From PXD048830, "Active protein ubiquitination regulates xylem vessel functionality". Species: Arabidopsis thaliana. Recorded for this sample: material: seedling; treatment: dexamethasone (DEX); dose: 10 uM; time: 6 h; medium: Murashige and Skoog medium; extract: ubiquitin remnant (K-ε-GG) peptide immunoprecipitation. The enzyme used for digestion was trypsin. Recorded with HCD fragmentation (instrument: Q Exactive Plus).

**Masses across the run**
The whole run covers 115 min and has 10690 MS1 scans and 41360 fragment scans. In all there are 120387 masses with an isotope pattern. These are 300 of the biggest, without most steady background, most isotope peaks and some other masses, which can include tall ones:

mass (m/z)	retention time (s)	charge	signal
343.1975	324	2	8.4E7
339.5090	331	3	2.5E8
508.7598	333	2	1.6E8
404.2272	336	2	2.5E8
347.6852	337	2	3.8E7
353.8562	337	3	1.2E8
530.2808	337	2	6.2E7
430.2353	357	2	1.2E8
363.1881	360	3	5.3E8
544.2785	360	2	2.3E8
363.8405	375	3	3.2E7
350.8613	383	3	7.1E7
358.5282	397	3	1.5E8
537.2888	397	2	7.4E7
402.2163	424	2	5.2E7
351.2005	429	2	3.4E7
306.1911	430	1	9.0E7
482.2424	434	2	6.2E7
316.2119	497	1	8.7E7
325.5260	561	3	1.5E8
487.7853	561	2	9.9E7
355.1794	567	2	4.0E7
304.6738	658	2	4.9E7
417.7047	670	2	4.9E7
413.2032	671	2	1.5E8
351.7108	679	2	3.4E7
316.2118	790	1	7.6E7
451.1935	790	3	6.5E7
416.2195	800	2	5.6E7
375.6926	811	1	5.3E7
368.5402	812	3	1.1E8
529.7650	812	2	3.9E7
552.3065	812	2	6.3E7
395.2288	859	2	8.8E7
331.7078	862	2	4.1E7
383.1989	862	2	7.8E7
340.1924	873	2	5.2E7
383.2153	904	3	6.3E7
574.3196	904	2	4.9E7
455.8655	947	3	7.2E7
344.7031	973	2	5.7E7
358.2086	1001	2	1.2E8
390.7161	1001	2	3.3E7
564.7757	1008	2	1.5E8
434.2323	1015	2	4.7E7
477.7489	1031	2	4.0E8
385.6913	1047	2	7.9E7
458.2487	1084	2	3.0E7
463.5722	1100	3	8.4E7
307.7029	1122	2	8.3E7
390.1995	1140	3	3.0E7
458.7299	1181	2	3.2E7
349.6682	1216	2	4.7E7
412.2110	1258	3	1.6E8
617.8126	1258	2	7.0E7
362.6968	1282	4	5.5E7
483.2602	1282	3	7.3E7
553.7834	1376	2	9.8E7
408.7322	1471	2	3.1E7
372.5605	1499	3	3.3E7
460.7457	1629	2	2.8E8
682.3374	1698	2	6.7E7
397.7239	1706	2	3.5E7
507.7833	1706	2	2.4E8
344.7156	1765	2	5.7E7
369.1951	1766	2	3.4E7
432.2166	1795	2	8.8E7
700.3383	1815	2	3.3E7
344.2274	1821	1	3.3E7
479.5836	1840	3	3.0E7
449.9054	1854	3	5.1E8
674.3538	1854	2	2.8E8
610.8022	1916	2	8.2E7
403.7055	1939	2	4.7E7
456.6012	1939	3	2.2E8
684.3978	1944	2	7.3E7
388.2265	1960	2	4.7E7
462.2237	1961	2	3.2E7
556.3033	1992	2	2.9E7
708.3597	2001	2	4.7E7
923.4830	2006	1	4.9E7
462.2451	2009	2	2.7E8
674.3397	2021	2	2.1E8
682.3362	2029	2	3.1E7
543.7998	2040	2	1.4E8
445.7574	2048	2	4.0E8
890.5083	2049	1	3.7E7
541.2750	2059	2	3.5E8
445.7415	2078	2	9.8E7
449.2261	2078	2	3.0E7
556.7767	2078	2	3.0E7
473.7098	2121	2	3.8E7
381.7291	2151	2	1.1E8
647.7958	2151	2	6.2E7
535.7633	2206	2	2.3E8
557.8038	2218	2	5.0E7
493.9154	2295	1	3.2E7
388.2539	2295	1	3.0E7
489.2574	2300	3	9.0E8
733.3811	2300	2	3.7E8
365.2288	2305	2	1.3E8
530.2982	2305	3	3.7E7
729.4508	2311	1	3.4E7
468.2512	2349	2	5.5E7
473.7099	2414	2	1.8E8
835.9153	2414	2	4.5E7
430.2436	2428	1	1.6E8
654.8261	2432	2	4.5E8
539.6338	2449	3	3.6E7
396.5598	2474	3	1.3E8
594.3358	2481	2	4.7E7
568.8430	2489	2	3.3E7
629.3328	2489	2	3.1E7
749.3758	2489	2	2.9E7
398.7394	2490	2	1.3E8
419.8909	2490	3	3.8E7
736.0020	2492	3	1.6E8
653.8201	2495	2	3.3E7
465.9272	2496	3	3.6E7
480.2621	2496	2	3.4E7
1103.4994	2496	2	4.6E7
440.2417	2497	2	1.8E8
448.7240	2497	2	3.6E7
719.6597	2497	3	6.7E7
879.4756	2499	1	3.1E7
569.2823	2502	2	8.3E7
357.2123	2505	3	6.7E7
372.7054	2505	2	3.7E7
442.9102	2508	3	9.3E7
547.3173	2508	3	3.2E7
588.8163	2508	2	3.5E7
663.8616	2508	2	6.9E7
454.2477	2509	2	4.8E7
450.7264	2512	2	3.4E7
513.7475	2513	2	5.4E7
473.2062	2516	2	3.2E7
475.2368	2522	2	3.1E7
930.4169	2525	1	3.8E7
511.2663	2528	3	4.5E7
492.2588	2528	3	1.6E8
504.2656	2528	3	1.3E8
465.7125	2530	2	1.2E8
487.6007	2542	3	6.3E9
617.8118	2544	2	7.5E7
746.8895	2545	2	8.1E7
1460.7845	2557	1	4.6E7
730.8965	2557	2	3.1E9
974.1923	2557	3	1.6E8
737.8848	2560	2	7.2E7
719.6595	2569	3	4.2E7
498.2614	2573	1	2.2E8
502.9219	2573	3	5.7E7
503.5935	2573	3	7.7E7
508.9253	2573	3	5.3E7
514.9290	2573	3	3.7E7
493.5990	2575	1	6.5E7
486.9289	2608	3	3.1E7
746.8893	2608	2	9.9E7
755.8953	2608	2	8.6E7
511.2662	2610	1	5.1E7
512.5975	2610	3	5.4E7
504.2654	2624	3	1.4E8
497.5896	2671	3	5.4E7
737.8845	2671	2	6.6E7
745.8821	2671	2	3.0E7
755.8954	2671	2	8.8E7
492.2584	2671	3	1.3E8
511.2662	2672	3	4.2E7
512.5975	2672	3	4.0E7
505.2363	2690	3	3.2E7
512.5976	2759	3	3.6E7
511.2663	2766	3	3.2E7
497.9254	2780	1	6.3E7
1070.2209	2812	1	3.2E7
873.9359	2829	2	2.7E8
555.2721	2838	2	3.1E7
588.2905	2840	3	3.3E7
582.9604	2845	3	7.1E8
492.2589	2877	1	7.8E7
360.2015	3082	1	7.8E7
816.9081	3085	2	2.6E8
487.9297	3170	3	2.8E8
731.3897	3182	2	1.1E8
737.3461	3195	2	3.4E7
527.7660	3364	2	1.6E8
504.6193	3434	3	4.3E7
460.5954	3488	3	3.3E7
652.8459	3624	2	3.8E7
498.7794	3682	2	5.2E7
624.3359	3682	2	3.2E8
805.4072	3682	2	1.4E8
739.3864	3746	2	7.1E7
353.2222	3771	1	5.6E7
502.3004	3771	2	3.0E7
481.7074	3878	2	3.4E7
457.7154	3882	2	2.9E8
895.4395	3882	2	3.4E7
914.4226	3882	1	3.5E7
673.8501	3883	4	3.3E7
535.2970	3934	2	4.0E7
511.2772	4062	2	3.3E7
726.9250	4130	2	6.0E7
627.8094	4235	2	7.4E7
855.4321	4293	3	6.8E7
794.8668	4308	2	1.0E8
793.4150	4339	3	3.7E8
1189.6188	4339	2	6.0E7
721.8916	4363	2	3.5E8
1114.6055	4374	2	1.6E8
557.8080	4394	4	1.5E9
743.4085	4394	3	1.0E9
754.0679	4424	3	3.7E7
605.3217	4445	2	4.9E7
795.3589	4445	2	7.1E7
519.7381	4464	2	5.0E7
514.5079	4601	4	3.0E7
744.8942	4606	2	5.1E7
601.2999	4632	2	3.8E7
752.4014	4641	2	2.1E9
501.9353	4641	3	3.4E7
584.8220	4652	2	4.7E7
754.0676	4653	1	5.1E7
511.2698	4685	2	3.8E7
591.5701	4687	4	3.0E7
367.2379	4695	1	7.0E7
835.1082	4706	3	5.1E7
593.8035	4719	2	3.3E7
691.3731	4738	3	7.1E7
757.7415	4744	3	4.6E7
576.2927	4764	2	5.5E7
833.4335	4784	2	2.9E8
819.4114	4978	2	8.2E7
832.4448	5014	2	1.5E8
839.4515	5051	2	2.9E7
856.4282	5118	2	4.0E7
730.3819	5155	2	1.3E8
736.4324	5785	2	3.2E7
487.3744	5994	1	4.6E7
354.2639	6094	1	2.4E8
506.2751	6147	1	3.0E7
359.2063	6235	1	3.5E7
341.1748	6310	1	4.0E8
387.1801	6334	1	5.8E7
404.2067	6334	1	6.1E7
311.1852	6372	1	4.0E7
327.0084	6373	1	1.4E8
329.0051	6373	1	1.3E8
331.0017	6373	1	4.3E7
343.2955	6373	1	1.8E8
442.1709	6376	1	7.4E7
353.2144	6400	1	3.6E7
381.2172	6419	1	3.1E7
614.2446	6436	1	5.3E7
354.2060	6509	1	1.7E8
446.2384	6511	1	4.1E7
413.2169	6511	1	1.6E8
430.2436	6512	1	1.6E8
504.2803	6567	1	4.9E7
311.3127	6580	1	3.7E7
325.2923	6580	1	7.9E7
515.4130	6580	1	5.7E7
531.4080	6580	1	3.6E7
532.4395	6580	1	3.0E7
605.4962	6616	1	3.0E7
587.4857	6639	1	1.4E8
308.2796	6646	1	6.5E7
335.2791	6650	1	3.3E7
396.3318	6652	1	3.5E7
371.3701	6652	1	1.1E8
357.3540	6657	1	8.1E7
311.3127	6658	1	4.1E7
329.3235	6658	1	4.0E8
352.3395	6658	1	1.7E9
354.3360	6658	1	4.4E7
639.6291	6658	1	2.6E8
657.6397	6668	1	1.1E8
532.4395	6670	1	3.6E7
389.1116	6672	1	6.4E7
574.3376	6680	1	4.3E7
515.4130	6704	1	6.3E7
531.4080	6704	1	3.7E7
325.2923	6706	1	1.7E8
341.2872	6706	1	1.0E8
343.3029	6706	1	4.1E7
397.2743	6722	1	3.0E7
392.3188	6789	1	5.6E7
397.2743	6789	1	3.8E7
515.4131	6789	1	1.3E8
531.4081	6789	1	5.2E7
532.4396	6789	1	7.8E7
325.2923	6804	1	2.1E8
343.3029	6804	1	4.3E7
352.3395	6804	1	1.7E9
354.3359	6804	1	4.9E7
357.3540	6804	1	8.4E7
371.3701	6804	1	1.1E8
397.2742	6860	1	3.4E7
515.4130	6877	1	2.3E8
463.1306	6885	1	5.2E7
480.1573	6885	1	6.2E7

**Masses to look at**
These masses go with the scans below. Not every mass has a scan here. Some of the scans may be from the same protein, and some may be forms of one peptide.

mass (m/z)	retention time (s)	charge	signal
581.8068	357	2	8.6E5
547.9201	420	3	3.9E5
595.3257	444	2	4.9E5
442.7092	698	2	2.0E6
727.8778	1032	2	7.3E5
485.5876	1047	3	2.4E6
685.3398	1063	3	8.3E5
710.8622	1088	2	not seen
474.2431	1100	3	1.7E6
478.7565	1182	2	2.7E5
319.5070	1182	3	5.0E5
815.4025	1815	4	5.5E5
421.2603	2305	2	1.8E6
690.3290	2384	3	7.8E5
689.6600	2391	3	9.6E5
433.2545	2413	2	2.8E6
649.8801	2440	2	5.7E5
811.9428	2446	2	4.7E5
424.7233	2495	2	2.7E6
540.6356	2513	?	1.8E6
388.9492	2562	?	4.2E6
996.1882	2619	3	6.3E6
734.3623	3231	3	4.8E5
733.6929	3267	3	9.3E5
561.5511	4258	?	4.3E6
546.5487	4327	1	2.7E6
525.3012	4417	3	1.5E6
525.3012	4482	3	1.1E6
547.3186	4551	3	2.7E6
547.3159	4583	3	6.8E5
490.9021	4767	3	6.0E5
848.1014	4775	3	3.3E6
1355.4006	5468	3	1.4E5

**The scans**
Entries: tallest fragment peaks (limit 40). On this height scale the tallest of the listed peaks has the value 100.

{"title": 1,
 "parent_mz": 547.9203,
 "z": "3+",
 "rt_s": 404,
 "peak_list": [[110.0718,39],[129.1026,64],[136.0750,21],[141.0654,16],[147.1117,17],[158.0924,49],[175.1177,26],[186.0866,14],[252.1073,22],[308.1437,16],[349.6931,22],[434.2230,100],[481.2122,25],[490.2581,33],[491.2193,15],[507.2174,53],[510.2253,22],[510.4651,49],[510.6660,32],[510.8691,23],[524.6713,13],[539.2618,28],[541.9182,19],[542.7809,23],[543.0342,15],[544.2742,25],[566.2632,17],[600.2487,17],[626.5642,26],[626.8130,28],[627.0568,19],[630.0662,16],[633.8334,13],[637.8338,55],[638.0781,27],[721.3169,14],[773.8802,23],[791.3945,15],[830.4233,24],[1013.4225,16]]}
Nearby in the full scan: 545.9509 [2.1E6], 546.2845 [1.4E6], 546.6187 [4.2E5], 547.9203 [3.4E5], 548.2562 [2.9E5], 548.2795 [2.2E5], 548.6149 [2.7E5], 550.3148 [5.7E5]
Best match: LSK(+114.04)GEPADDSHESR, probability 90%
Labelled peaks:
110.0718 imm H
158.0924 y1-NH3
175.1177 y1
308.1437 y5++
481.2122 y12+++
507.2174 y9++
510.2253 y13+++
541.9182 prec-H2O+++
600.2487 y11++
721.3169 y12++
1013.4225 y9

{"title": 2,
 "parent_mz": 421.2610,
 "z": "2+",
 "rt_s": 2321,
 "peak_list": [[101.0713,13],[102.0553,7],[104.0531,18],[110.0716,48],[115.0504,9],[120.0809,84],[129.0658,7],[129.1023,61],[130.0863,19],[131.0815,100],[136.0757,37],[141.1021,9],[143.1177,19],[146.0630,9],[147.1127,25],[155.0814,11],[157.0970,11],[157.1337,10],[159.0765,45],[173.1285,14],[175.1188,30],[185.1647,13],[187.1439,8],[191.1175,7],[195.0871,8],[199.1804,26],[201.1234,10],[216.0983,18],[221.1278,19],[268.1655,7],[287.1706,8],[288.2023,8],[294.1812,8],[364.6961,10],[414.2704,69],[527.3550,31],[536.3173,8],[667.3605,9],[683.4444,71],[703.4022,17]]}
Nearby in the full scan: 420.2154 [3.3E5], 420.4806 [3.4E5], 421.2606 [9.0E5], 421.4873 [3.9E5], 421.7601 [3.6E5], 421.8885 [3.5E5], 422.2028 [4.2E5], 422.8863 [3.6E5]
Best match: SAGVLPGIK, probability 99%
Labelled peaks:
101.0713 int(AG-CO)
129.0658 int(AG)
129.1023 y1-H2O
130.0863 y1-NH3
131.0815 a2
147.1127 y1
155.0814 int(PG)
157.0970 int(GV)
159.0765 b2
216.0983 b3
268.1655 int(LPG)
414.2704 y4
527.3550 y5
683.4444 y7

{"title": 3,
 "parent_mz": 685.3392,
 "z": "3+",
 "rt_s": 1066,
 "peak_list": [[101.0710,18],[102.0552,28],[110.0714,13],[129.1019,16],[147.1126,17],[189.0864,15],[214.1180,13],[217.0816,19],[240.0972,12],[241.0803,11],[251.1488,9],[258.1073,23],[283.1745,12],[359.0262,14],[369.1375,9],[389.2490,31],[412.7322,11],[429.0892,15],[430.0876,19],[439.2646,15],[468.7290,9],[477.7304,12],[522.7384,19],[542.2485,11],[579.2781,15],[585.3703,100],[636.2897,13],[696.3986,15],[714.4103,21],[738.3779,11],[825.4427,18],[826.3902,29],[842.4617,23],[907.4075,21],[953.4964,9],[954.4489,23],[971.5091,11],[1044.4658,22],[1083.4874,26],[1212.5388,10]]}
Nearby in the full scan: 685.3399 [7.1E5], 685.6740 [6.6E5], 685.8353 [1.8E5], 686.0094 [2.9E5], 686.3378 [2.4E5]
Best match: DTGPKPTEQEEQEPVK(+114.04)K, probability 99%
Labelled peaks:
101.0710 imm Q
102.0552 imm E
129.1019 y1-H2O
147.1126 y1
189.0864 a2
217.0816 b2
240.0972 int(EQ-H2O)
258.1073 int(EQ)
283.1745 int(GPK)
389.2490 y2
412.7322 y6-H2O++
439.2646 int(PVK(+114.04))
468.7290 b9-H2O++
477.7304 b9++
542.2485 b10++
579.2781 b6-NH3
585.3703 y4
696.3986 y5-H2O
714.4103 y5
825.4427 y6-NH3
826.3902 b8
842.4617 y6
953.4964 y7-H2O
954.4489 b9
971.5091 y7
1083.4874 b10
1212.5388 b11

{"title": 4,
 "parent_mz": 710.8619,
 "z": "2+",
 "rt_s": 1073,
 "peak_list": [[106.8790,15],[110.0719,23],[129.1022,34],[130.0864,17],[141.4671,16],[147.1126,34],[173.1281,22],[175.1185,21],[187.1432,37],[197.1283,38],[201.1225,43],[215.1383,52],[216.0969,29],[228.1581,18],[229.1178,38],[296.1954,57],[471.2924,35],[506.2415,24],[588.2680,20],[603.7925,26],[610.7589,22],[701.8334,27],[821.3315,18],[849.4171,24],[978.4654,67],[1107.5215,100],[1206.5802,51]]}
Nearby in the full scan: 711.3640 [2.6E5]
Best match: LTVEETK(+114.04)TEEK, probability 99%
Labelled peaks:
129.1022 y1-H2O
130.0864 y1-NH3
147.1126 y1
173.1281 int(TV-CO)
187.1432 a2
197.1283 b2-H2O
201.1225 int(TV)
215.1383 b2
229.1178 int(VE)
296.1954 b3-H2O
506.2415 y4
603.7925 y9++
849.4171 y6
978.4654 y7
1107.5215 y8
1206.5802 y9

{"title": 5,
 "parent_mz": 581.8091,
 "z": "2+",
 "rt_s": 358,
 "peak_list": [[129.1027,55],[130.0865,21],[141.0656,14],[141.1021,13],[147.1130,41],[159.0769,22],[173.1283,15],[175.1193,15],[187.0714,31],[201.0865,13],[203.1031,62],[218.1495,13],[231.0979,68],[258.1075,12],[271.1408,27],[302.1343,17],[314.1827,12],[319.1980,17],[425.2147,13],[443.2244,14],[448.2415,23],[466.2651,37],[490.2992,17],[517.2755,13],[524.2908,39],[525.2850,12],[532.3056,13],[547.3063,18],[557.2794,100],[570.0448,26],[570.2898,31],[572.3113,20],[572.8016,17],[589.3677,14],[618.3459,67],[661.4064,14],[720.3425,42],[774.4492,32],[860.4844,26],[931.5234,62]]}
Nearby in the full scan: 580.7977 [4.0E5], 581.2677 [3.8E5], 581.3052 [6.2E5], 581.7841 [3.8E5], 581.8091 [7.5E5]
Best match: TEAK(+114.04)AVETAK picked at isotope +1, probability 99%
Labelled peaks:
129.1027 y1-H2O
130.0865 y1-NH3
147.1130 y1
201.0865 int(EA)
203.1031 a2
218.1495 y2
231.0979 b2
302.1343 b3
314.1827 int(AK(+114.04))
319.1980 y3
425.2147 int(EAK(+114.04)-H2O)
443.2244 int(EAK(+114.04))
448.2415 y4
466.2651 y8++
547.3063 y5
572.8016 prec-NH3++
618.3459 y6
860.4844 y7
931.5234 y8

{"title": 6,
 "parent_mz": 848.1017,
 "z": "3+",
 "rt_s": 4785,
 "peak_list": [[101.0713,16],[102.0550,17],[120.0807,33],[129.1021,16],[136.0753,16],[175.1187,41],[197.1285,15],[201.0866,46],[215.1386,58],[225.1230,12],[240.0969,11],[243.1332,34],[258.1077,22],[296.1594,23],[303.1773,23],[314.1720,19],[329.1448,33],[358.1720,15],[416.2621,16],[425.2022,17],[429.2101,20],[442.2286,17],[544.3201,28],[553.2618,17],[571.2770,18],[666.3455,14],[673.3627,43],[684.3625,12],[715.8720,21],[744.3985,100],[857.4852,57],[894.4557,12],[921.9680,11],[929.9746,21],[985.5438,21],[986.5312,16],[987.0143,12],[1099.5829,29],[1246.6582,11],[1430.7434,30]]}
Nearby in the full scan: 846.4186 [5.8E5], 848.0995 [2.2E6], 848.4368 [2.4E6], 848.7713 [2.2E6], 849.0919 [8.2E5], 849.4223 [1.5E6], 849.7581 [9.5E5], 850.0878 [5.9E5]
Best match: ELAEQIAK(+114.04)DPSFNQLAEQLQR, probability 99%
Labelled peaks:
101.0713 imm Q
102.0550 a1
120.0807 imm F
175.1187 y1
201.0866 int(AE)
215.1386 a2
225.1230 b2-H2O
240.0969 int(EQ-H2O)
243.1332 b2
258.1077 int(EQ)
296.1594 b3-H2O
303.1773 y2
314.1720 b3
329.1448 int(AEQ)
358.1720 int(K(+114.04)D)
416.2621 y3
425.2022 b4-H2O
429.2101 int(AK(+114.04)D)
442.2286 int(LAEQ)
544.3201 y4
553.2618 b5-H2O
571.2770 b5
666.3455 b6-H2O
673.3627 y5
684.3625 b6
715.8720 y12++
744.3985 y6
857.4852 y7
894.4557 y14++
929.9746 y15++
985.5438 y8
986.5312 y16++
1099.5829 y9
1246.6582 y10
1430.7434 y12

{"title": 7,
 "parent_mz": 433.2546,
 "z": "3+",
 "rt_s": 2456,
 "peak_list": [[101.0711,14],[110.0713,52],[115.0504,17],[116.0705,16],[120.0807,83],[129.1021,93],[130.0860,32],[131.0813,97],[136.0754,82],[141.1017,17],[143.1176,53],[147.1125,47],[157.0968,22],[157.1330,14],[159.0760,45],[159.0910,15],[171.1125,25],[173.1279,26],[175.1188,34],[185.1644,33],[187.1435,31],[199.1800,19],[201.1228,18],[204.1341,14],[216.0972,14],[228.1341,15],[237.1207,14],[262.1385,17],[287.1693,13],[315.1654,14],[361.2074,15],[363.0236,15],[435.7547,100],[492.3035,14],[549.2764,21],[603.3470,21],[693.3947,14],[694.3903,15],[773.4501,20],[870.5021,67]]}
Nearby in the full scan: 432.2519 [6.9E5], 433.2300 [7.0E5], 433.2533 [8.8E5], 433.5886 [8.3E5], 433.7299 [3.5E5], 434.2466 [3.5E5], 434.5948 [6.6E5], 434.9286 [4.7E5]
Compared with scan 2, this peptide measures about 456.23 Da heavier. The peaks in common include that scan's b2, b3 and y1. Shifted by that mass: scan 2's y4 to 870.5021 (y7 here).
Best match: SAGVLPGIK(+114.04)VDK, probability 99%
Labelled peaks:
129.1021 y1-H2O
130.0860 y1-NH3
131.0813 a2
147.1125 y1
159.0760 b2
216.0972 b3
228.1341 int(AGV)
262.1385 y2
287.1693 a4
315.1654 b4
361.2074 y3
435.7547 y7++
603.3470 y4
773.4501 y6
870.5021 y7

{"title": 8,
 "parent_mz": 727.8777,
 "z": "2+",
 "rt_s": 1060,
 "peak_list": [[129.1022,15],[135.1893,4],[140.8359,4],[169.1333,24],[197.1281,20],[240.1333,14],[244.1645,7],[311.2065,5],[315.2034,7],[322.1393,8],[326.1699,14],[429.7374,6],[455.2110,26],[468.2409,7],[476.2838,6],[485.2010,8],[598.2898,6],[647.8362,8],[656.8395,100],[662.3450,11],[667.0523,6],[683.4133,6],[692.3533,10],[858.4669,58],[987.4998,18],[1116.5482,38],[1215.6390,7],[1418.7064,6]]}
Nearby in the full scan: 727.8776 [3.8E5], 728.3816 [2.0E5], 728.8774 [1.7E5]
Best match: AAPVEEPVGEK(+114.04)SK, probability 98%
Labelled peaks:
129.1022 y1-H2O
169.1333 int(PV-CO)
197.1281 int(PV)
240.1333 b3
326.1699 int(PVE)
429.7374 y7++
455.2110 int(PVEE)
468.2409 b5
476.2838 y3
647.8362 y11-H2O++
656.8395 y11++
662.3450 y5
692.3533 y12++
858.4669 y7
987.4998 y8
1116.5482 y9

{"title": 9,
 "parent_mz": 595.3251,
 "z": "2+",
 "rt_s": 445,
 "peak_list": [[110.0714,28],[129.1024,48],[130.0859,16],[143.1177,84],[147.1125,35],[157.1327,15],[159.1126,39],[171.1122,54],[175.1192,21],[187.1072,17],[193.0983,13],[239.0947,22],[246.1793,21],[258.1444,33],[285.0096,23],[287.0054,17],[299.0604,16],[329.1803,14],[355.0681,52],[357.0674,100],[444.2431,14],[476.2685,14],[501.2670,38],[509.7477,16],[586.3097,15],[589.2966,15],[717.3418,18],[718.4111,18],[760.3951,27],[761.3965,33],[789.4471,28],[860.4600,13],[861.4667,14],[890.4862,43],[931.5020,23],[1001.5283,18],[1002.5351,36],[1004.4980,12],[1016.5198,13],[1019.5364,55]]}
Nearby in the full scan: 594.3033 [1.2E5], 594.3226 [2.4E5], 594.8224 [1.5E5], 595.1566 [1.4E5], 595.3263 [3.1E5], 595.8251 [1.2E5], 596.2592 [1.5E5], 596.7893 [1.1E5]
Best match: AVETAK(+114.04)TEVK, probability 99%
Labelled peaks:
129.1024 y1-H2O
130.0859 y1-NH3
143.1177 a2
147.1125 y1
171.1122 b2
246.1793 y2
476.2685 y4
501.2670 y8-H2O++
586.3097 prec-H2O++
718.4111 y5
789.4471 y6
890.4862 y7
1001.5283 y8-H2O
1019.5364 y8

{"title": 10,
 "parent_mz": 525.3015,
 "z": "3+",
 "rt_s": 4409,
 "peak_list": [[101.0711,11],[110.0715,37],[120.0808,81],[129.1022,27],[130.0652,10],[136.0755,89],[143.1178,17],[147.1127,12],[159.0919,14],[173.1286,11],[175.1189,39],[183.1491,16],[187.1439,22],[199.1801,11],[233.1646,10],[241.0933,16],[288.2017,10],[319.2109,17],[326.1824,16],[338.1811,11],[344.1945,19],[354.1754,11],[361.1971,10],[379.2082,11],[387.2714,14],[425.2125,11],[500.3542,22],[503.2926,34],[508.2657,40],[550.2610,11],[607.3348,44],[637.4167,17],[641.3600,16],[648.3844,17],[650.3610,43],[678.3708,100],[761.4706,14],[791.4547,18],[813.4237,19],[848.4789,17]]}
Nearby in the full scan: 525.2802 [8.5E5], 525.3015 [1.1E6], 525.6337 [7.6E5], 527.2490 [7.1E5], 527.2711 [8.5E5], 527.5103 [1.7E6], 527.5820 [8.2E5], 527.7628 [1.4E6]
Best match: LQHLVGIYFTNLR, probability 99%
Labelled peaks:
101.0711 imm Q
110.0715 imm H
120.0808 imm F
136.0755 imm Y
175.1189 y1
288.2017 y2
361.1971 b3-H2O
379.2082 b3
503.2926 y4
648.3844 b6
650.3610 y5
761.4706 b7
813.4237 y6

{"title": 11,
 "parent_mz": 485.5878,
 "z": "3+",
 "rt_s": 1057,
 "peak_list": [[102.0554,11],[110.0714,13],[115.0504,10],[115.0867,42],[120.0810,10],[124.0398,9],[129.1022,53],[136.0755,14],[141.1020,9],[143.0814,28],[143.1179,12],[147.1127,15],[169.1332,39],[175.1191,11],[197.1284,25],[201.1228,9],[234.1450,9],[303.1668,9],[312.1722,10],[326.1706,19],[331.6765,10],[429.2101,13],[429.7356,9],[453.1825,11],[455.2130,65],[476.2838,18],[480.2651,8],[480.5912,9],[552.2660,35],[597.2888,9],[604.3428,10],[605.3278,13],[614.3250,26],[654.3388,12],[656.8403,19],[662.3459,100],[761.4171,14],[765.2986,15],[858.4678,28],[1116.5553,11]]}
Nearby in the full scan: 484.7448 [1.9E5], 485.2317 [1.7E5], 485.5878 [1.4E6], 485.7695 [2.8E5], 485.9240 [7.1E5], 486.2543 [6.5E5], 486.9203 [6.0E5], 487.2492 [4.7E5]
The same neutral mass as scan 8, in a different charge state and at about the same time. Shared peaks include that scan's y3, y5, y7, y7++, y9 and y11++.
Best match: AAPVEEPVGEK(+114.04)SK, probability 99%
Labelled peaks:
102.0554 imm E
115.0867 a2
129.1022 y1-H2O
143.0814 b2
147.1127 y1
169.1332 int(PV-CO)
197.1284 int(PV)
234.1450 y2
303.1668 y4++
326.1706 int(PVE)
331.6765 y5++
429.2101 int(GEK(+114.04))
429.7356 y7++
455.2130 int(PVEE)
476.2838 y3
552.2660 int(PVEEP)
597.2888 b6
605.3278 y4
656.8403 y11++
662.3459 y5
761.4171 y6
858.4678 y7
1116.5553 y9

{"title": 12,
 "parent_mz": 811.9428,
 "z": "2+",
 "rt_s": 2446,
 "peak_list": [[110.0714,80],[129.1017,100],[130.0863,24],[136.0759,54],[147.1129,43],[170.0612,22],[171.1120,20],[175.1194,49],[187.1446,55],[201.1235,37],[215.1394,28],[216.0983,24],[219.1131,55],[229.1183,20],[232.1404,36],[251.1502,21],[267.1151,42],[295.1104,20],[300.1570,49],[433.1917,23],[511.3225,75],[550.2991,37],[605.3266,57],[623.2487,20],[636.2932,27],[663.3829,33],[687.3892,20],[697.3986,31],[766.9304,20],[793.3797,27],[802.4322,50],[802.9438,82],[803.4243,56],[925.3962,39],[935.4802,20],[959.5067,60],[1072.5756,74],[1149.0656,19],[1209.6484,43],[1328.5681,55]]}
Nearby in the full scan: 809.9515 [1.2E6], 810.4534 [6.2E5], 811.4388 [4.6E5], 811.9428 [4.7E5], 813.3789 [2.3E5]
Best match: DLALHLSNAGK(+114.04)VNR picked at isotope +1, probability 99%
Labelled peaks:
110.0714 imm H
175.1194 y1
201.1235 a2
229.1183 b2
251.1502 int(LH)
300.1570 b3
550.2991 b5
605.3266 y10++
663.3829 b6
687.3892 y5
802.4322 prec-H2O++
959.5067 y8
1072.5756 y9
1209.6484 y10

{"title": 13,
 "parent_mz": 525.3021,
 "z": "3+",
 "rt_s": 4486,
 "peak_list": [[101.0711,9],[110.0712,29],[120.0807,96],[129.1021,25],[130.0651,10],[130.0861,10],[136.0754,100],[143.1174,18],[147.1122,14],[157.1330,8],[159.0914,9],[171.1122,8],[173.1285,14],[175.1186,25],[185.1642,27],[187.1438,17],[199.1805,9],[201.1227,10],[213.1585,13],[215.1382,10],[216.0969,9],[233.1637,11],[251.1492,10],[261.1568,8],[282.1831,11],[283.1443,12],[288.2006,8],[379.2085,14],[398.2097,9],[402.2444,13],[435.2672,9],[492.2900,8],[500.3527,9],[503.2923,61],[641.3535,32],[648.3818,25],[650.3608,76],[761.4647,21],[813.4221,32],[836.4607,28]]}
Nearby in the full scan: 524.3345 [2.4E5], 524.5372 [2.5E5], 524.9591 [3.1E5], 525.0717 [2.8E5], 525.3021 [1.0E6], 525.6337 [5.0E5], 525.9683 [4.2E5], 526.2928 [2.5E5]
The same precursor as scan 10. The peaks in common include that scan's b3, b6, b7, y1, y2, y4, y5 and y6.
Best match: LQHLVGIYFTNLR, probability 99%
Labelled peaks:
101.0711 imm Q
110.0712 imm H
120.0807 imm F
136.0754 imm Y
143.1174 int(GI-CO)
171.1122 int(GI)
175.1186 y1
185.1642 int(LV-CO)
213.1585 int(LV)
216.0969 int(TN)
251.1492 int(HL)
288.2006 y2
379.2085 b3
398.2097 y6-H2O++
402.2444 y3
492.2900 b4
503.2923 y4
648.3818 b6
650.3608 y5
761.4647 b7
813.4221 y6

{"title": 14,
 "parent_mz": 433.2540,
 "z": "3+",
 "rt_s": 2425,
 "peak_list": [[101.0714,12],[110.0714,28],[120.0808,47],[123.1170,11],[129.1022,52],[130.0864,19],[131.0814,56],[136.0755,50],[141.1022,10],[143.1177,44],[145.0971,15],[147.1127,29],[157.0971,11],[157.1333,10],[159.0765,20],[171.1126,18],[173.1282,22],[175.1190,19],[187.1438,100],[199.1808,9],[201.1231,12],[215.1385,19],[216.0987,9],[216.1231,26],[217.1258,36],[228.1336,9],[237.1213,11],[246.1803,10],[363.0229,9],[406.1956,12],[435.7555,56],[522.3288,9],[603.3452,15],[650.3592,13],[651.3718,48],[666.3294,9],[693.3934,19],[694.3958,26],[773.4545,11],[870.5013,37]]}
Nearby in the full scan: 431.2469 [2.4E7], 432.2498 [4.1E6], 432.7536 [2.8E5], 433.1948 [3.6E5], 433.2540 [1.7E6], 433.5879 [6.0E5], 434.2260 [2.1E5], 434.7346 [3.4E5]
Same precursor as scan 7. Shared peaks include scan 7's b2, b3, y1, y4, y6, y7 and y7++.
Best match: SAGVLPGIK(+114.04)VDK, probability 99%
Labelled peaks:
129.1022 y1-H2O
130.0864 y1-NH3
131.0814 a2
147.1127 y1
159.0765 b2
216.0987 b3
228.1336 int(AGV)
435.7555 y7++
603.3452 y4
773.4545 y6
870.5013 y7

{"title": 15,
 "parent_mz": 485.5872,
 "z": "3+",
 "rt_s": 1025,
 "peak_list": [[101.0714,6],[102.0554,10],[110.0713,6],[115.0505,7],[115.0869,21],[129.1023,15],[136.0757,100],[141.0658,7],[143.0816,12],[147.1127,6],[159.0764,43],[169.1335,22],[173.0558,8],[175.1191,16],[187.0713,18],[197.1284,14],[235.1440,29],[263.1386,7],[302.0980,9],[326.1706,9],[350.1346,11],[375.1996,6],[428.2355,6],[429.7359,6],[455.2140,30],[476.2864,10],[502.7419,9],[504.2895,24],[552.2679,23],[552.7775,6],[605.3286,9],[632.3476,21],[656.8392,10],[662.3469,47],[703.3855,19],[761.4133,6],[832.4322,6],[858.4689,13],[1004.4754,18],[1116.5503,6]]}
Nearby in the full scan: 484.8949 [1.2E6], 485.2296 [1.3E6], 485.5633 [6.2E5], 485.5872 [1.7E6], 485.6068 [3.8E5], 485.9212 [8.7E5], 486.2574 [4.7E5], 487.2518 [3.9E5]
Same neutral mass as scan 8, in a different charge state. The peaks in common include scan 8's y3, y5, y7, y7++, y9 and y11++.
Best match: AAPVEEPVGEK(+114.04)SK, probability 99%
Labelled peaks:
102.0554 imm E
115.0869 a2
129.1023 y1-H2O
143.0816 b2
147.1127 y1
326.1706 int(PVE)
429.7359 y7++
455.2140 int(PVEE)
476.2864 y3
552.2679 int(PVEEP)
605.3286 y4
656.8392 y11++
662.3469 y5
761.4133 y6
858.4689 y7
1116.5503 y9

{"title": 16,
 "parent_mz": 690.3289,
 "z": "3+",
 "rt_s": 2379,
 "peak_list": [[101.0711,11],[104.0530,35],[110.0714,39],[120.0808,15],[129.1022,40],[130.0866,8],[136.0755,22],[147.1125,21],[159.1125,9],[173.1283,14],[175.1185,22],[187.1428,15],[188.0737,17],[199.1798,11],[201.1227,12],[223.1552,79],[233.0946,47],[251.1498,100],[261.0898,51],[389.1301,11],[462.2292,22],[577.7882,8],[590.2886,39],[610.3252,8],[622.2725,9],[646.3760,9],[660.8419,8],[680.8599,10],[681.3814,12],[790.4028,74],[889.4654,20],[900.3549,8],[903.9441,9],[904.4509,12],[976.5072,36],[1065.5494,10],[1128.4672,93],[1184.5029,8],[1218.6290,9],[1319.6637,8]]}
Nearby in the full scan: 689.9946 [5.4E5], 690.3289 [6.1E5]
Best match: METGDDVTK(+114.04)SVTVQSAER picked at isotope +2, probability 90%
Labelled peaks:
101.0711 imm Q
104.0530 imm M
175.1185 y1
233.0946 a2
261.0898 b2
389.1301 int(TGDD)
462.2292 y4
590.2886 y5
790.4028 y7
889.4654 y8
903.9441 y16++
904.4509 y16++ 13C
976.5072 y9
1218.6290 y10

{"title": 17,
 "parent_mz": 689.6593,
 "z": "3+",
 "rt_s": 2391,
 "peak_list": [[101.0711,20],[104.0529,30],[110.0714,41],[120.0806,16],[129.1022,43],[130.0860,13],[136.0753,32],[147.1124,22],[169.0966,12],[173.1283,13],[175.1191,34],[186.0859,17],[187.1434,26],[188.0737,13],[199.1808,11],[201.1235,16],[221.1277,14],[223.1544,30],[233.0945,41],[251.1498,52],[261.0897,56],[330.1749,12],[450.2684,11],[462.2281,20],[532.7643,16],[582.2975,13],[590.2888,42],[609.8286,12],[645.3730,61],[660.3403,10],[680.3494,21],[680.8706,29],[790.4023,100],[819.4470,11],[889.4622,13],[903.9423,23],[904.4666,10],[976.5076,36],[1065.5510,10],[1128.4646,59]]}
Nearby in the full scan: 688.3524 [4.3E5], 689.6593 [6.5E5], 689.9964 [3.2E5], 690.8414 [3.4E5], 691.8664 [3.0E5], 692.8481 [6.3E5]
Best match: METGDDVTK(+114.04)SVTVQSAER, probability 99%
Labelled peaks:
101.0711 imm Q
104.0529 imm M
175.1191 y1
233.0945 a2
261.0897 b2
462.2281 y4
590.2888 y5
609.8286 y10++
660.3403 y11++
790.4023 y7
889.4622 y8
903.9423 y16++
976.5076 y9

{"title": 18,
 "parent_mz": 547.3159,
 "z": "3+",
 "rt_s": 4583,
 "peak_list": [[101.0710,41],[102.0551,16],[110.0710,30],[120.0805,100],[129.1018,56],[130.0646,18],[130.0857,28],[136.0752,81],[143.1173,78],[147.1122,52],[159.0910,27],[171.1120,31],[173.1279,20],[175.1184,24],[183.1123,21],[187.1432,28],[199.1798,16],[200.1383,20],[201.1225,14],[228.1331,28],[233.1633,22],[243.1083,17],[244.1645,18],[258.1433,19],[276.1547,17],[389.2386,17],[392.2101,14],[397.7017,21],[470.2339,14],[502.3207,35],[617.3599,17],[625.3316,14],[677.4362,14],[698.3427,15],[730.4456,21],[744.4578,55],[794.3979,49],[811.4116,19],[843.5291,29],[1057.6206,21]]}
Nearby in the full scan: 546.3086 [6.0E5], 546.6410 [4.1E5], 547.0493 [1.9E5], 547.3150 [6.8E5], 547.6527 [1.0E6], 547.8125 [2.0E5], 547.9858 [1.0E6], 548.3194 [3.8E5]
Best match: LNNQLDVVK(+114.04)LLEK, probability 99%
Labelled peaks:
101.0710 imm Q
102.0551 imm E
129.1018 y1-H2O
130.0857 y1-NH3
147.1122 y1
200.1383 a2
228.1331 b2
258.1433 y2-H2O
276.1547 y2
389.2386 y3
470.2339 b4
502.3207 y4
698.3427 b6
744.4578 y5
843.5291 y6
1057.6206 y8

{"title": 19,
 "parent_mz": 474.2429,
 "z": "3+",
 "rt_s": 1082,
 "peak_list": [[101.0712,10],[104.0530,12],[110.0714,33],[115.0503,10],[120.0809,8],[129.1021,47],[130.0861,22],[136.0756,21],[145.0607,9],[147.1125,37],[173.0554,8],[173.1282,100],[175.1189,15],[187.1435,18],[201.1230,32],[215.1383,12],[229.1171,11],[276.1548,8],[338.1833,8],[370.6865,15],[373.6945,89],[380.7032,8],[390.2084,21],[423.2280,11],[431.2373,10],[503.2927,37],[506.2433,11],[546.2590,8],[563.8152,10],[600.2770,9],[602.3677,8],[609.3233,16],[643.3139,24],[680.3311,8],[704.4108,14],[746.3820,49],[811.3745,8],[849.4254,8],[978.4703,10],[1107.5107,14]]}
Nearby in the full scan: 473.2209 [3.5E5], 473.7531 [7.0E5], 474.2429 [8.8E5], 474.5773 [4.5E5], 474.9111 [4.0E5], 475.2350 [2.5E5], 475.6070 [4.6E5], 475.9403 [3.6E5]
The same neutral mass as scan 4, in a different charge state and at about the same time. The peaks in common include scan 4's b2, y1, y4, y6, y7 and y8.
Best match: LTVEETK(+114.04)TEEK, probability 99%
Labelled peaks:
129.1021 y1-H2O
130.0861 y1-NH3
147.1125 y1
187.1435 a2
215.1383 b2
276.1548 y2
506.2433 y4
849.4254 y6
978.4703 y7
1107.5107 y8
Probably mixed in: TVHDFTVK [z=2] - b2 201.1230, b3 338.1833, b5 600.2770, y5 609.3233, y6 746.3820

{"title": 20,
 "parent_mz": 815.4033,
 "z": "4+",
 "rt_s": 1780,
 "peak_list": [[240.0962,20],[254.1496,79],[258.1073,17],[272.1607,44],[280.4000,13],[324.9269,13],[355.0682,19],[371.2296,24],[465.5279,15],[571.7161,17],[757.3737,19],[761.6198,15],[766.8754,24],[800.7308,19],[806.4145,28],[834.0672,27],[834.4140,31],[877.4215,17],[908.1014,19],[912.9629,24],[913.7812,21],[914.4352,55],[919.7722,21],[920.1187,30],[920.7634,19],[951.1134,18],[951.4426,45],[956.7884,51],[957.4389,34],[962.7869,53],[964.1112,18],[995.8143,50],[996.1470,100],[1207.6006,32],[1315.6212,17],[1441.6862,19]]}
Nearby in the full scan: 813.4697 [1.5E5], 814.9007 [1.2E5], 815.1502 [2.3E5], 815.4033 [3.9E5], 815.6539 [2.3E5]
Best match: ASIVEQESSGSK(+114.04)DTGPKPTEQEEQEPVKK picked at isotope +2, probability 50% or ASIVEQESSGSKDTGPK(+114.04)PTEQEEQEPVKK picked at isotope +2, probability 5%
Positional isomers that this scan does not fully resolve.
Labelled peaks, assuming the first:
254.1496 b3-H2O
272.1607 b3
371.2296 b4
757.3737 b7
834.0672 y22+++
912.9629 y16++
919.7722 y24+++
962.7869 y25+++
995.8143 y26+++
996.1470 y26+++ 13C

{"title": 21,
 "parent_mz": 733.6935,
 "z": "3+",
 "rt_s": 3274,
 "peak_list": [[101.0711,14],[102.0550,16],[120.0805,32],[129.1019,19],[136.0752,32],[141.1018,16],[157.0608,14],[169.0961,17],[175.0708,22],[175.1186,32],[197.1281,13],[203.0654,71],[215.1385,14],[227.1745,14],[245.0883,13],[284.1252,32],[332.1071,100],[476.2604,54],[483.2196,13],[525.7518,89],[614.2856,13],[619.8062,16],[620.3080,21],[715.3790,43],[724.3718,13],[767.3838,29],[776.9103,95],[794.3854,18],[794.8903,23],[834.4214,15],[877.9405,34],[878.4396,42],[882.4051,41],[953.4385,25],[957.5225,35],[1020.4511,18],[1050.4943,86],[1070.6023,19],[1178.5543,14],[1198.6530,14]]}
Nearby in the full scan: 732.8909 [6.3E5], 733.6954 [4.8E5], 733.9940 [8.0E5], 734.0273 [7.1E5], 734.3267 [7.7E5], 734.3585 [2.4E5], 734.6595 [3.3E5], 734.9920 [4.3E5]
Best match: SDEISDPEQQIK(+114.04)NANQIR, probability 99%
Labelled peaks:
101.0711 imm Q
102.0550 imm E
175.0708 a2
175.1186 y1
203.0654 b2
332.1071 b3
483.2196 int(PEQQ)
715.3790 y6
776.9103 y12++
834.4214 y13++
877.9405 y14++
878.4396 y14++ 13C
957.5225 y7
1070.6023 y8
1198.6530 y9

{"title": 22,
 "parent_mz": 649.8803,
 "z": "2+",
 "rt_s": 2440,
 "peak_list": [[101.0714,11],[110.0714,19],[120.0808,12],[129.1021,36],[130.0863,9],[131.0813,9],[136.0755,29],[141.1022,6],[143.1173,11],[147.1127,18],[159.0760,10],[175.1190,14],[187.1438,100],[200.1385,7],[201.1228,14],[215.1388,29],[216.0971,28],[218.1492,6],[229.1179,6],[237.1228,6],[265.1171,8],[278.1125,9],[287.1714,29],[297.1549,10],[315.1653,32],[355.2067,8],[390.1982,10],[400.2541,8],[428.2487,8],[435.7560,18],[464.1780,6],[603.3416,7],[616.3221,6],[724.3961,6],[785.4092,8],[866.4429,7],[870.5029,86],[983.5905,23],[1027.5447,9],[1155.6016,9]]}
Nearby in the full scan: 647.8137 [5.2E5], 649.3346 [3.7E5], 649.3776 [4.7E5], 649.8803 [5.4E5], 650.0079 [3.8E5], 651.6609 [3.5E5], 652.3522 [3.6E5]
Best match: SAGVLPGIK(+114.04)VDK picked at isotope +1, probability 99%
Labelled peaks:
129.1021 y1-H2O
130.0863 y1-NH3
131.0813 a2
147.1127 y1
159.0760 b2
216.0971 b3
287.1714 a4
297.1549 b4-H2O
315.1653 b4
400.2541 a5
428.2487 b5
435.7560 y7++
603.3416 y4
724.3961 int(PGIK(+114.04)VD)
870.5029 y7
983.5905 y8

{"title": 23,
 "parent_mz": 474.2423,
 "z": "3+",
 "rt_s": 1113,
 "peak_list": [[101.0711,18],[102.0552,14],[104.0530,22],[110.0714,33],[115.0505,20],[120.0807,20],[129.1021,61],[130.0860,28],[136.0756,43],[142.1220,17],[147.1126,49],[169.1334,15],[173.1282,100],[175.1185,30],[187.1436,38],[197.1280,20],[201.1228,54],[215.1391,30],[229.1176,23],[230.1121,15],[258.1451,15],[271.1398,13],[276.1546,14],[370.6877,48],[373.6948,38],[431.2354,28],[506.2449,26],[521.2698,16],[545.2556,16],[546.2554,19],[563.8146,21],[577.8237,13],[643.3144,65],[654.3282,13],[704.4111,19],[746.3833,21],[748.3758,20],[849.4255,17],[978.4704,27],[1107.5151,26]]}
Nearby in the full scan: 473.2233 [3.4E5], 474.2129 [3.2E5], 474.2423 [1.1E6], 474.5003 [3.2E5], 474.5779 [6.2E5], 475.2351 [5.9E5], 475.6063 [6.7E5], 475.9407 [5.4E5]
Same precursor as scan 19. Shared peaks include that scan's b2, y1, y2, y4, y6, y7 and y8.
Best match: LTVEETK(+114.04)TEEK, probability 99%
Labelled peaks:
102.0552 imm E
129.1021 y1-H2O
130.0860 y1-NH3
147.1126 y1
187.1436 a2
197.1280 b2-H2O
215.1391 b2
258.1451 y2-H2O
276.1546 y2
506.2449 y4
545.2556 y8-H2O++
748.3758 y5
849.4255 y6
978.4704 y7
1107.5151 y8

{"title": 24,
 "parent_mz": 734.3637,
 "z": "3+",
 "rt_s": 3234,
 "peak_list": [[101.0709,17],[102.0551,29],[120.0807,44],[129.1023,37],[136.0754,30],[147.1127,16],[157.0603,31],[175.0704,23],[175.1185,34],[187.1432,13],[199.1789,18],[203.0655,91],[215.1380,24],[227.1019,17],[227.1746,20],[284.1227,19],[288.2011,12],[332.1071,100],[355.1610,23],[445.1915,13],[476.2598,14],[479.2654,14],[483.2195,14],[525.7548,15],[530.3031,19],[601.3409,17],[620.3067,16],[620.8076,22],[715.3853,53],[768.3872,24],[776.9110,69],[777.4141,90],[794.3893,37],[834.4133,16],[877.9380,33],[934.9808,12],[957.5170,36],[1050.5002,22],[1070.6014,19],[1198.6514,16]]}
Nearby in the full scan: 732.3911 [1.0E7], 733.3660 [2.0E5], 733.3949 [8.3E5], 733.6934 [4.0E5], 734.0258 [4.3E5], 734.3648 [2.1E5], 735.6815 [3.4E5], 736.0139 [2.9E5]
Best match: SDEISDPEQQIK(+114.04)NANQIR picked at isotope +2, probability 99%
Labelled peaks:
101.0709 imm Q
102.0551 imm E
175.0704 a2
175.1185 y1
203.0655 b2
227.1019 int(PE)
288.2011 y2
332.1071 b3
355.1610 int(PEQ)
445.1915 b4
479.2654 y7++
483.2195 int(PEQQ)
530.3031 y4
601.3409 y5
715.3853 y6
776.9110 y12++
777.4141 y12++ 13C
834.4133 y13++
877.9380 y14++
957.5170 y7
1070.6014 y8
1198.6514 y9

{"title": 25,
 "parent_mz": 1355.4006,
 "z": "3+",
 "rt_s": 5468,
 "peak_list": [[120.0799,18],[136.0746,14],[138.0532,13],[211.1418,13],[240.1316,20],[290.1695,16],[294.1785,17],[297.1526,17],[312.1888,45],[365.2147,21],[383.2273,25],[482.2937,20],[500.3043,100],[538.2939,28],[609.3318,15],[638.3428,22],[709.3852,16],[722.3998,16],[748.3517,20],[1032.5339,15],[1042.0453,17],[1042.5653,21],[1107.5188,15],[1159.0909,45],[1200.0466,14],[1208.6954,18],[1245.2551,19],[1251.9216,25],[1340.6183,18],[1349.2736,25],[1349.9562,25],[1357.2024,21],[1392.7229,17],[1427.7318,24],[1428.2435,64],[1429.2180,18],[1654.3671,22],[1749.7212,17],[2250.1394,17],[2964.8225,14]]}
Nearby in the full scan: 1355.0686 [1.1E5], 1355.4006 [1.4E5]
Best match: not identified

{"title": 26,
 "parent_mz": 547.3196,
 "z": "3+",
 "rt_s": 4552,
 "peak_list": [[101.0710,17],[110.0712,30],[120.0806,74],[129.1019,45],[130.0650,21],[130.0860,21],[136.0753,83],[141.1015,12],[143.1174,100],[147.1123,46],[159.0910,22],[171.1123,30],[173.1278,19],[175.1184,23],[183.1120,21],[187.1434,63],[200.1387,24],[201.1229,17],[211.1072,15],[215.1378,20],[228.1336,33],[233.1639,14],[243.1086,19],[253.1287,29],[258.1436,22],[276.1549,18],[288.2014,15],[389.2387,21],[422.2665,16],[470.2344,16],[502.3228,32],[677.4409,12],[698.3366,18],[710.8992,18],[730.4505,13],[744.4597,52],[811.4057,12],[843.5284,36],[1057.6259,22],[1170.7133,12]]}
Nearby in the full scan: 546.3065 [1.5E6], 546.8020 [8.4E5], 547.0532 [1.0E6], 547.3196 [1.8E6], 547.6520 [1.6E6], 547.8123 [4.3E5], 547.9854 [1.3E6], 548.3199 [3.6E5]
Same precursor as scan 18. Recurring here: scan 18's b4, y1, y2, y3, y4, y5, y6 and y8.
Best match: LNNQLDVVK(+114.04)LLEK, probability 99%
Labelled peaks:
101.0710 imm Q
129.1019 y1-H2O
130.0860 y1-NH3
147.1123 y1
200.1387 a2
211.1072 b2-NH3
228.1336 b2
258.1436 y2-H2O
276.1549 y2
389.2387 y3
422.2665 y6++
470.2344 b4
502.3228 y4
744.4597 y5
843.5284 y6
1057.6259 y8
1170.7133 y9

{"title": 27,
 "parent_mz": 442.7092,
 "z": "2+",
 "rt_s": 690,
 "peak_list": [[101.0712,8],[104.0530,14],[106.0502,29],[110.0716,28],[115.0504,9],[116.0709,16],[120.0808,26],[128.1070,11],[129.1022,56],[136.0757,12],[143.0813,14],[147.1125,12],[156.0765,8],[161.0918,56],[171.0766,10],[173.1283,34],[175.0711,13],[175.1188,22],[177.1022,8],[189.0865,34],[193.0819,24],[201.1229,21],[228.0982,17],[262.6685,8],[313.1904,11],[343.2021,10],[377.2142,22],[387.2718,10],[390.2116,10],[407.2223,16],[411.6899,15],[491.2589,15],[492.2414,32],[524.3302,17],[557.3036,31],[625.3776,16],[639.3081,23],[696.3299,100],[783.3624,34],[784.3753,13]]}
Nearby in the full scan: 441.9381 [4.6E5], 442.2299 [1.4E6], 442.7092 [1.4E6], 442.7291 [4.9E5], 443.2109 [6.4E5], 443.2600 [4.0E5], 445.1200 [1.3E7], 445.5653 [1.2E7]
Best match: TSGFDTTR, probability 99%
Labelled peaks:
120.0808 imm F
161.0918 a2
171.0766 b2-H2O
175.1188 y1
189.0865 b2
228.0982 b3-H2O
377.2142 y3
492.2414 y4
639.3081 y5
696.3299 y6
783.3624 y7

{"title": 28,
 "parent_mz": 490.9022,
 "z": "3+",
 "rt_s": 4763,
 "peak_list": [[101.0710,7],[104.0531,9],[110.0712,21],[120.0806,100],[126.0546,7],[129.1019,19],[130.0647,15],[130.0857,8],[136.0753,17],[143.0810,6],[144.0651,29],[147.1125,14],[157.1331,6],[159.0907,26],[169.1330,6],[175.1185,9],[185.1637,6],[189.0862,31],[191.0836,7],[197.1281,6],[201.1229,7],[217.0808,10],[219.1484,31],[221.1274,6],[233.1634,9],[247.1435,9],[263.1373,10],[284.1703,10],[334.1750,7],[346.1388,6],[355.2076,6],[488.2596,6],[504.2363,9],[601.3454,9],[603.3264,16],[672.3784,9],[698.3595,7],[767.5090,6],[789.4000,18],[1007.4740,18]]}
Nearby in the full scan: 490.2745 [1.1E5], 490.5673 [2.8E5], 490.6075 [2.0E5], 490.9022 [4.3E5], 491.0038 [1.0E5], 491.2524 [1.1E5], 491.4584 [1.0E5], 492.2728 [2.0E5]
Best match: DTFVSMWTFAHK picked at isotope +1, probability 99%
Labelled peaks:
104.0531 imm M
110.0712 imm H
120.0806 imm F
129.1019 y1-H2O
130.0857 y1-NH3
147.1125 y1
159.0907 imm W
189.0862 a2
217.0808 b2
219.1484 int(FV-CO)
247.1435 int(FV)
284.1703 y2
334.1750 int(FVS)
346.1388 b3-H2O
355.2076 y3
504.2363 y8++
603.3264 y5
789.4000 y6
1007.4740 y8

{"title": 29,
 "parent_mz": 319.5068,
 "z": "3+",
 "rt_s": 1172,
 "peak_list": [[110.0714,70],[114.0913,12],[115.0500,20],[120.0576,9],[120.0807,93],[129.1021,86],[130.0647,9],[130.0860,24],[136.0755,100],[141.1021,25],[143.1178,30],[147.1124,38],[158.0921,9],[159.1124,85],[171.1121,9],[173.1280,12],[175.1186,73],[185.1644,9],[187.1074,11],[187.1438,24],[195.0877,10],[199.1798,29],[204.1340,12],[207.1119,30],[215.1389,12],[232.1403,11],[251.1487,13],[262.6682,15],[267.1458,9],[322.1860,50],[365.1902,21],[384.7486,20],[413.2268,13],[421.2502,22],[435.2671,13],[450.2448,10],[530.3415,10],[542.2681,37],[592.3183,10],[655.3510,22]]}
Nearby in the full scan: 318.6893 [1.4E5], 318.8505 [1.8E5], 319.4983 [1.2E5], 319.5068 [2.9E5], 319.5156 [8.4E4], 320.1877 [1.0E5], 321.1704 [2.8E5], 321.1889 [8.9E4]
Best match: GGLHGNVFR, probability 99%
Labelled peaks:
110.0714 imm H
115.0500 b2
120.0807 imm F
158.0921 y1-NH3
175.1186 y1
322.1860 y2
365.1902 b4
421.2502 y3
450.2448 y8++
592.3183 y5

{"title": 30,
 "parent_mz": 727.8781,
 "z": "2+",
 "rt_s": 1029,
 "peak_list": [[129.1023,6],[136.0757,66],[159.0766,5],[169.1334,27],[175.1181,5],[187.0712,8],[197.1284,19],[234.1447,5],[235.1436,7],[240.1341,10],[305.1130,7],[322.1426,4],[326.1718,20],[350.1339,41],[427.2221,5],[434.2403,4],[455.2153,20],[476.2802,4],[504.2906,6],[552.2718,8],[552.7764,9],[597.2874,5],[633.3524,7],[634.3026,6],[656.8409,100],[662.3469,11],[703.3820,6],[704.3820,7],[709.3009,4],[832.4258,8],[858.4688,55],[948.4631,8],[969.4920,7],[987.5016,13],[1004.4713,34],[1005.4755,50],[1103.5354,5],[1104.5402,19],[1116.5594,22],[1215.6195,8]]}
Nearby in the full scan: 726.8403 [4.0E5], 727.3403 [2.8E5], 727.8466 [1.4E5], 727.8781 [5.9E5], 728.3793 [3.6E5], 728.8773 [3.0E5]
Same neutral mass as scan 11, in a different charge state and at about the same time. Shared peaks include that scan's b6, y2, y3, y5, y7, y9 and y11++.
Best match: AAPVEEPVGEK(+114.04)SK, probability 99%
Labelled peaks:
129.1023 y1-H2O
234.1447 y2
240.1341 b3
326.1718 int(PVE)
455.2153 int(PVEE)
476.2802 y3
597.2874 b6
656.8409 y11++
662.3469 y5
832.4258 b9-H2O
858.4688 y7
969.4920 y8-H2O
987.5016 y8
1116.5594 y9
1215.6195 y10

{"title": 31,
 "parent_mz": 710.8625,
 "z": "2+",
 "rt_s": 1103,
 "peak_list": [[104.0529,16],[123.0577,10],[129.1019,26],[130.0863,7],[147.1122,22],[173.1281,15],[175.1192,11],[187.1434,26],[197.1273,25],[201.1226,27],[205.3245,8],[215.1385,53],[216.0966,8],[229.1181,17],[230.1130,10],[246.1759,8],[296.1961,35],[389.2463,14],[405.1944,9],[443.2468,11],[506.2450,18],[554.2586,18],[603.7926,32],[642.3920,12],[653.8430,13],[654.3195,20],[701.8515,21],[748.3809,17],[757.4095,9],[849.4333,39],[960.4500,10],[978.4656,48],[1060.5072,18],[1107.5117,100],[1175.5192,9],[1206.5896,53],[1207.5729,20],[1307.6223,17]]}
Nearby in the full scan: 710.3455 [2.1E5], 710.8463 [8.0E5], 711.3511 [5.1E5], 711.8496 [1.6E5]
Same precursor as scan 4. Shared peaks include that scan's b2, y1, y4, y6, y7, y8, y9 and y9++.
Best match: LTVEETK(+114.04)TEEK, probability 99%
Labelled peaks:
129.1019 y1-H2O
130.0863 y1-NH3
147.1122 y1
173.1281 int(TV-CO)
187.1434 a2
197.1273 b2-H2O
201.1226 int(TV)
215.1385 b2
229.1181 int(VE)
296.1961 b3-H2O
405.1944 y3
443.2468 b4
506.2450 y4
554.2586 y8++
603.7926 y9++
654.3195 y10++
701.8515 prec-H2O++
748.3809 y5
849.4333 y6
960.4500 y7-H2O
978.4656 y7
1107.5117 y8
1206.5896 y9
1307.6223 y10

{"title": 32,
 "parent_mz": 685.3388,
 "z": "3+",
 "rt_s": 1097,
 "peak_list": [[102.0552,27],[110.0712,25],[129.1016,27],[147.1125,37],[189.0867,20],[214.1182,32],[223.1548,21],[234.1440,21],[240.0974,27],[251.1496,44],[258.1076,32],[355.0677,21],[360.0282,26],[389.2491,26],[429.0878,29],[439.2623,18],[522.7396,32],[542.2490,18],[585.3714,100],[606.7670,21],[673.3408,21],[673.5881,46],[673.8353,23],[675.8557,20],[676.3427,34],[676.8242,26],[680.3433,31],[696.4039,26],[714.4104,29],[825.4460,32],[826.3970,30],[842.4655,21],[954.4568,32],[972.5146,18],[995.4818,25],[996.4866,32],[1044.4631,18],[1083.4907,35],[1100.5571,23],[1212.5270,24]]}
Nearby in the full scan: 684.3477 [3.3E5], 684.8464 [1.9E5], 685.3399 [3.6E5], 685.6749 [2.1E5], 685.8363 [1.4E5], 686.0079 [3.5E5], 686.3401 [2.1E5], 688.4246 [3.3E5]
Same precursor as scan 3. Shared peaks include scan 3's b10, b10++, b11, y1, y2, y4, y5 and y6.
Best match: DTGPKPTEQEEQEPVK(+114.04)K, probability 98%
Labelled peaks:
102.0552 imm E
129.1016 y1-H2O
147.1125 y1
189.0867 a2
240.0974 int(EQ-H2O)
258.1076 int(EQ)
389.2491 y2
439.2623 int(PVK(+114.04))
542.2490 b10++
585.3714 y4
606.7670 b11++
696.4039 y5-H2O
714.4104 y5
825.4460 y6-NH3
826.3970 b8
842.4655 y6
954.4568 b9
1083.4907 b10
1100.5571 y8
1212.5270 b11

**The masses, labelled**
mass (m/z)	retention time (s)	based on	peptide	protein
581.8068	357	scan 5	TEAK(+114.04)AVETAK picked at isotope +1	RANBP1A
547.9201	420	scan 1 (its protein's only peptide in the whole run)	LSK(+114.04)GEPADDSHESR	At4g33300 (rests on one peptide)
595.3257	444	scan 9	AVETAK(+114.04)TEVK	RANBP1A
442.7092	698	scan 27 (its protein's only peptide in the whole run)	TSGFDTTR	TPP2 (rests on one peptide)
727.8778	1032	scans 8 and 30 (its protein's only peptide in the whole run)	AAPVEEPVGEK(+114.04)SK	Uncharacterized protein (A0A5S9YAR6) (rests on one peptide)
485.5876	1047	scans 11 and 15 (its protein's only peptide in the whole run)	AAPVEEPVGEK(+114.04)SK	Uncharacterized protein (A0A5S9YAR6) (rests on one peptide)
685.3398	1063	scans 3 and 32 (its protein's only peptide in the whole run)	DTGPKPTEQEEQEPVK(+114.04)K	TOL2 (rests on one peptide)
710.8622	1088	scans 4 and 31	LTVEETK(+114.04)TEEK	RANBP1A
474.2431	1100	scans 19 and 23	LTVEETK(+114.04)TEEK	RANBP1A
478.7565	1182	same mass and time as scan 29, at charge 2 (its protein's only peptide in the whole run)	GGLHGNVFR	AGT2 (rests on one peptide)
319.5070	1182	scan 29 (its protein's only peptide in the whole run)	GGLHGNVFR	AGT2 (rests on one peptide)
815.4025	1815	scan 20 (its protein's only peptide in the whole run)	ASIVEQESSGSK(+114.04)DTGPKPTEQEEQEPVKK picked at isotope +2 (only a guess)	TOL2, if the peptide is right (rests on one peptide)
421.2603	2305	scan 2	SAGVLPGIK	FBA6
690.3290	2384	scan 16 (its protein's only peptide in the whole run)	METGDDVTK(+114.04)SVTVQSAER picked at isotope +2	PUX13 (rests on one peptide)
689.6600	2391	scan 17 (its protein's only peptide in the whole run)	METGDDVTK(+114.04)SVTVQSAER	PUX13 (rests on one peptide)
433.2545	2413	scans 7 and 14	SAGVLPGIK(+114.04)VDK	FBA6
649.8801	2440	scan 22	SAGVLPGIK(+114.04)VDK picked at isotope +1	FBA6
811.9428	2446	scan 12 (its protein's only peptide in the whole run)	DLALHLSNAGK(+114.04)VNR picked at isotope +1	At4g33300 (rests on one peptide)
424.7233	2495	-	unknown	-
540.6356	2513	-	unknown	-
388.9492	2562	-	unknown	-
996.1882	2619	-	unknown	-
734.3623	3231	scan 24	SDEISDPEQQIK(+114.04)NANQIR picked at isotope +2	hypothetical protein (A0A7G2F438)
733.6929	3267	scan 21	SDEISDPEQQIK(+114.04)NANQIR	hypothetical protein (A0A7G2F438)
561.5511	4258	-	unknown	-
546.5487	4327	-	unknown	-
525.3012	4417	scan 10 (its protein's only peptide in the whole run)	LQHLVGIYFTNLR	Leucine-rich repeat (LRR) family protein (Q9FW48) (rests on one peptide)
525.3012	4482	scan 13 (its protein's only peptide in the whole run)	LQHLVGIYFTNLR	Leucine-rich repeat (LRR) family protein (Q9FW48) (rests on one peptide)
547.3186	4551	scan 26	LNNQLDVVK(+114.04)LLEK	AKR2B
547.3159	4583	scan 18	LNNQLDVVK(+114.04)LLEK	AKR2B
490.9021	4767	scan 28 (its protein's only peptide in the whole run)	DTFVSMWTFAHK picked at isotope +1	SOT17 (rests on one peptide)
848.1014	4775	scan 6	ELAEQIAK(+114.04)DPSFNQLAEQLQR	AKR2B
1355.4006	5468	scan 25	unknown	-

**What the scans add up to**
- Scans 1 and 12: 2 peptides of Probable disease resistance protein At4g33300 (At4g33300, Q9SZA7). These scans cover residues 387-400 and 493-506 of its 816 residues.
- Scans 2, 7, 14 and 22: 2 peptides of Fructose-bisphosphate aldolase 6, cytosolic (FBA6, Q9SJQ9). These scans cover residues 95-106 of its 358 residues.
- Scans 4, 5, 9, 19, 23 and 31: 3 peptides of Ran-binding protein 1 homolog a (RANBP1A, Q9LMK7). These scans cover residues 179-203 of its 228 residues.
- Scans 6, 18 and 26: 2 peptides of Ankyrin repeat domain-containing protein 2B (AKR2B, Q29Q26). These scans cover residues 67-87 and 328-340 of its 344 residues.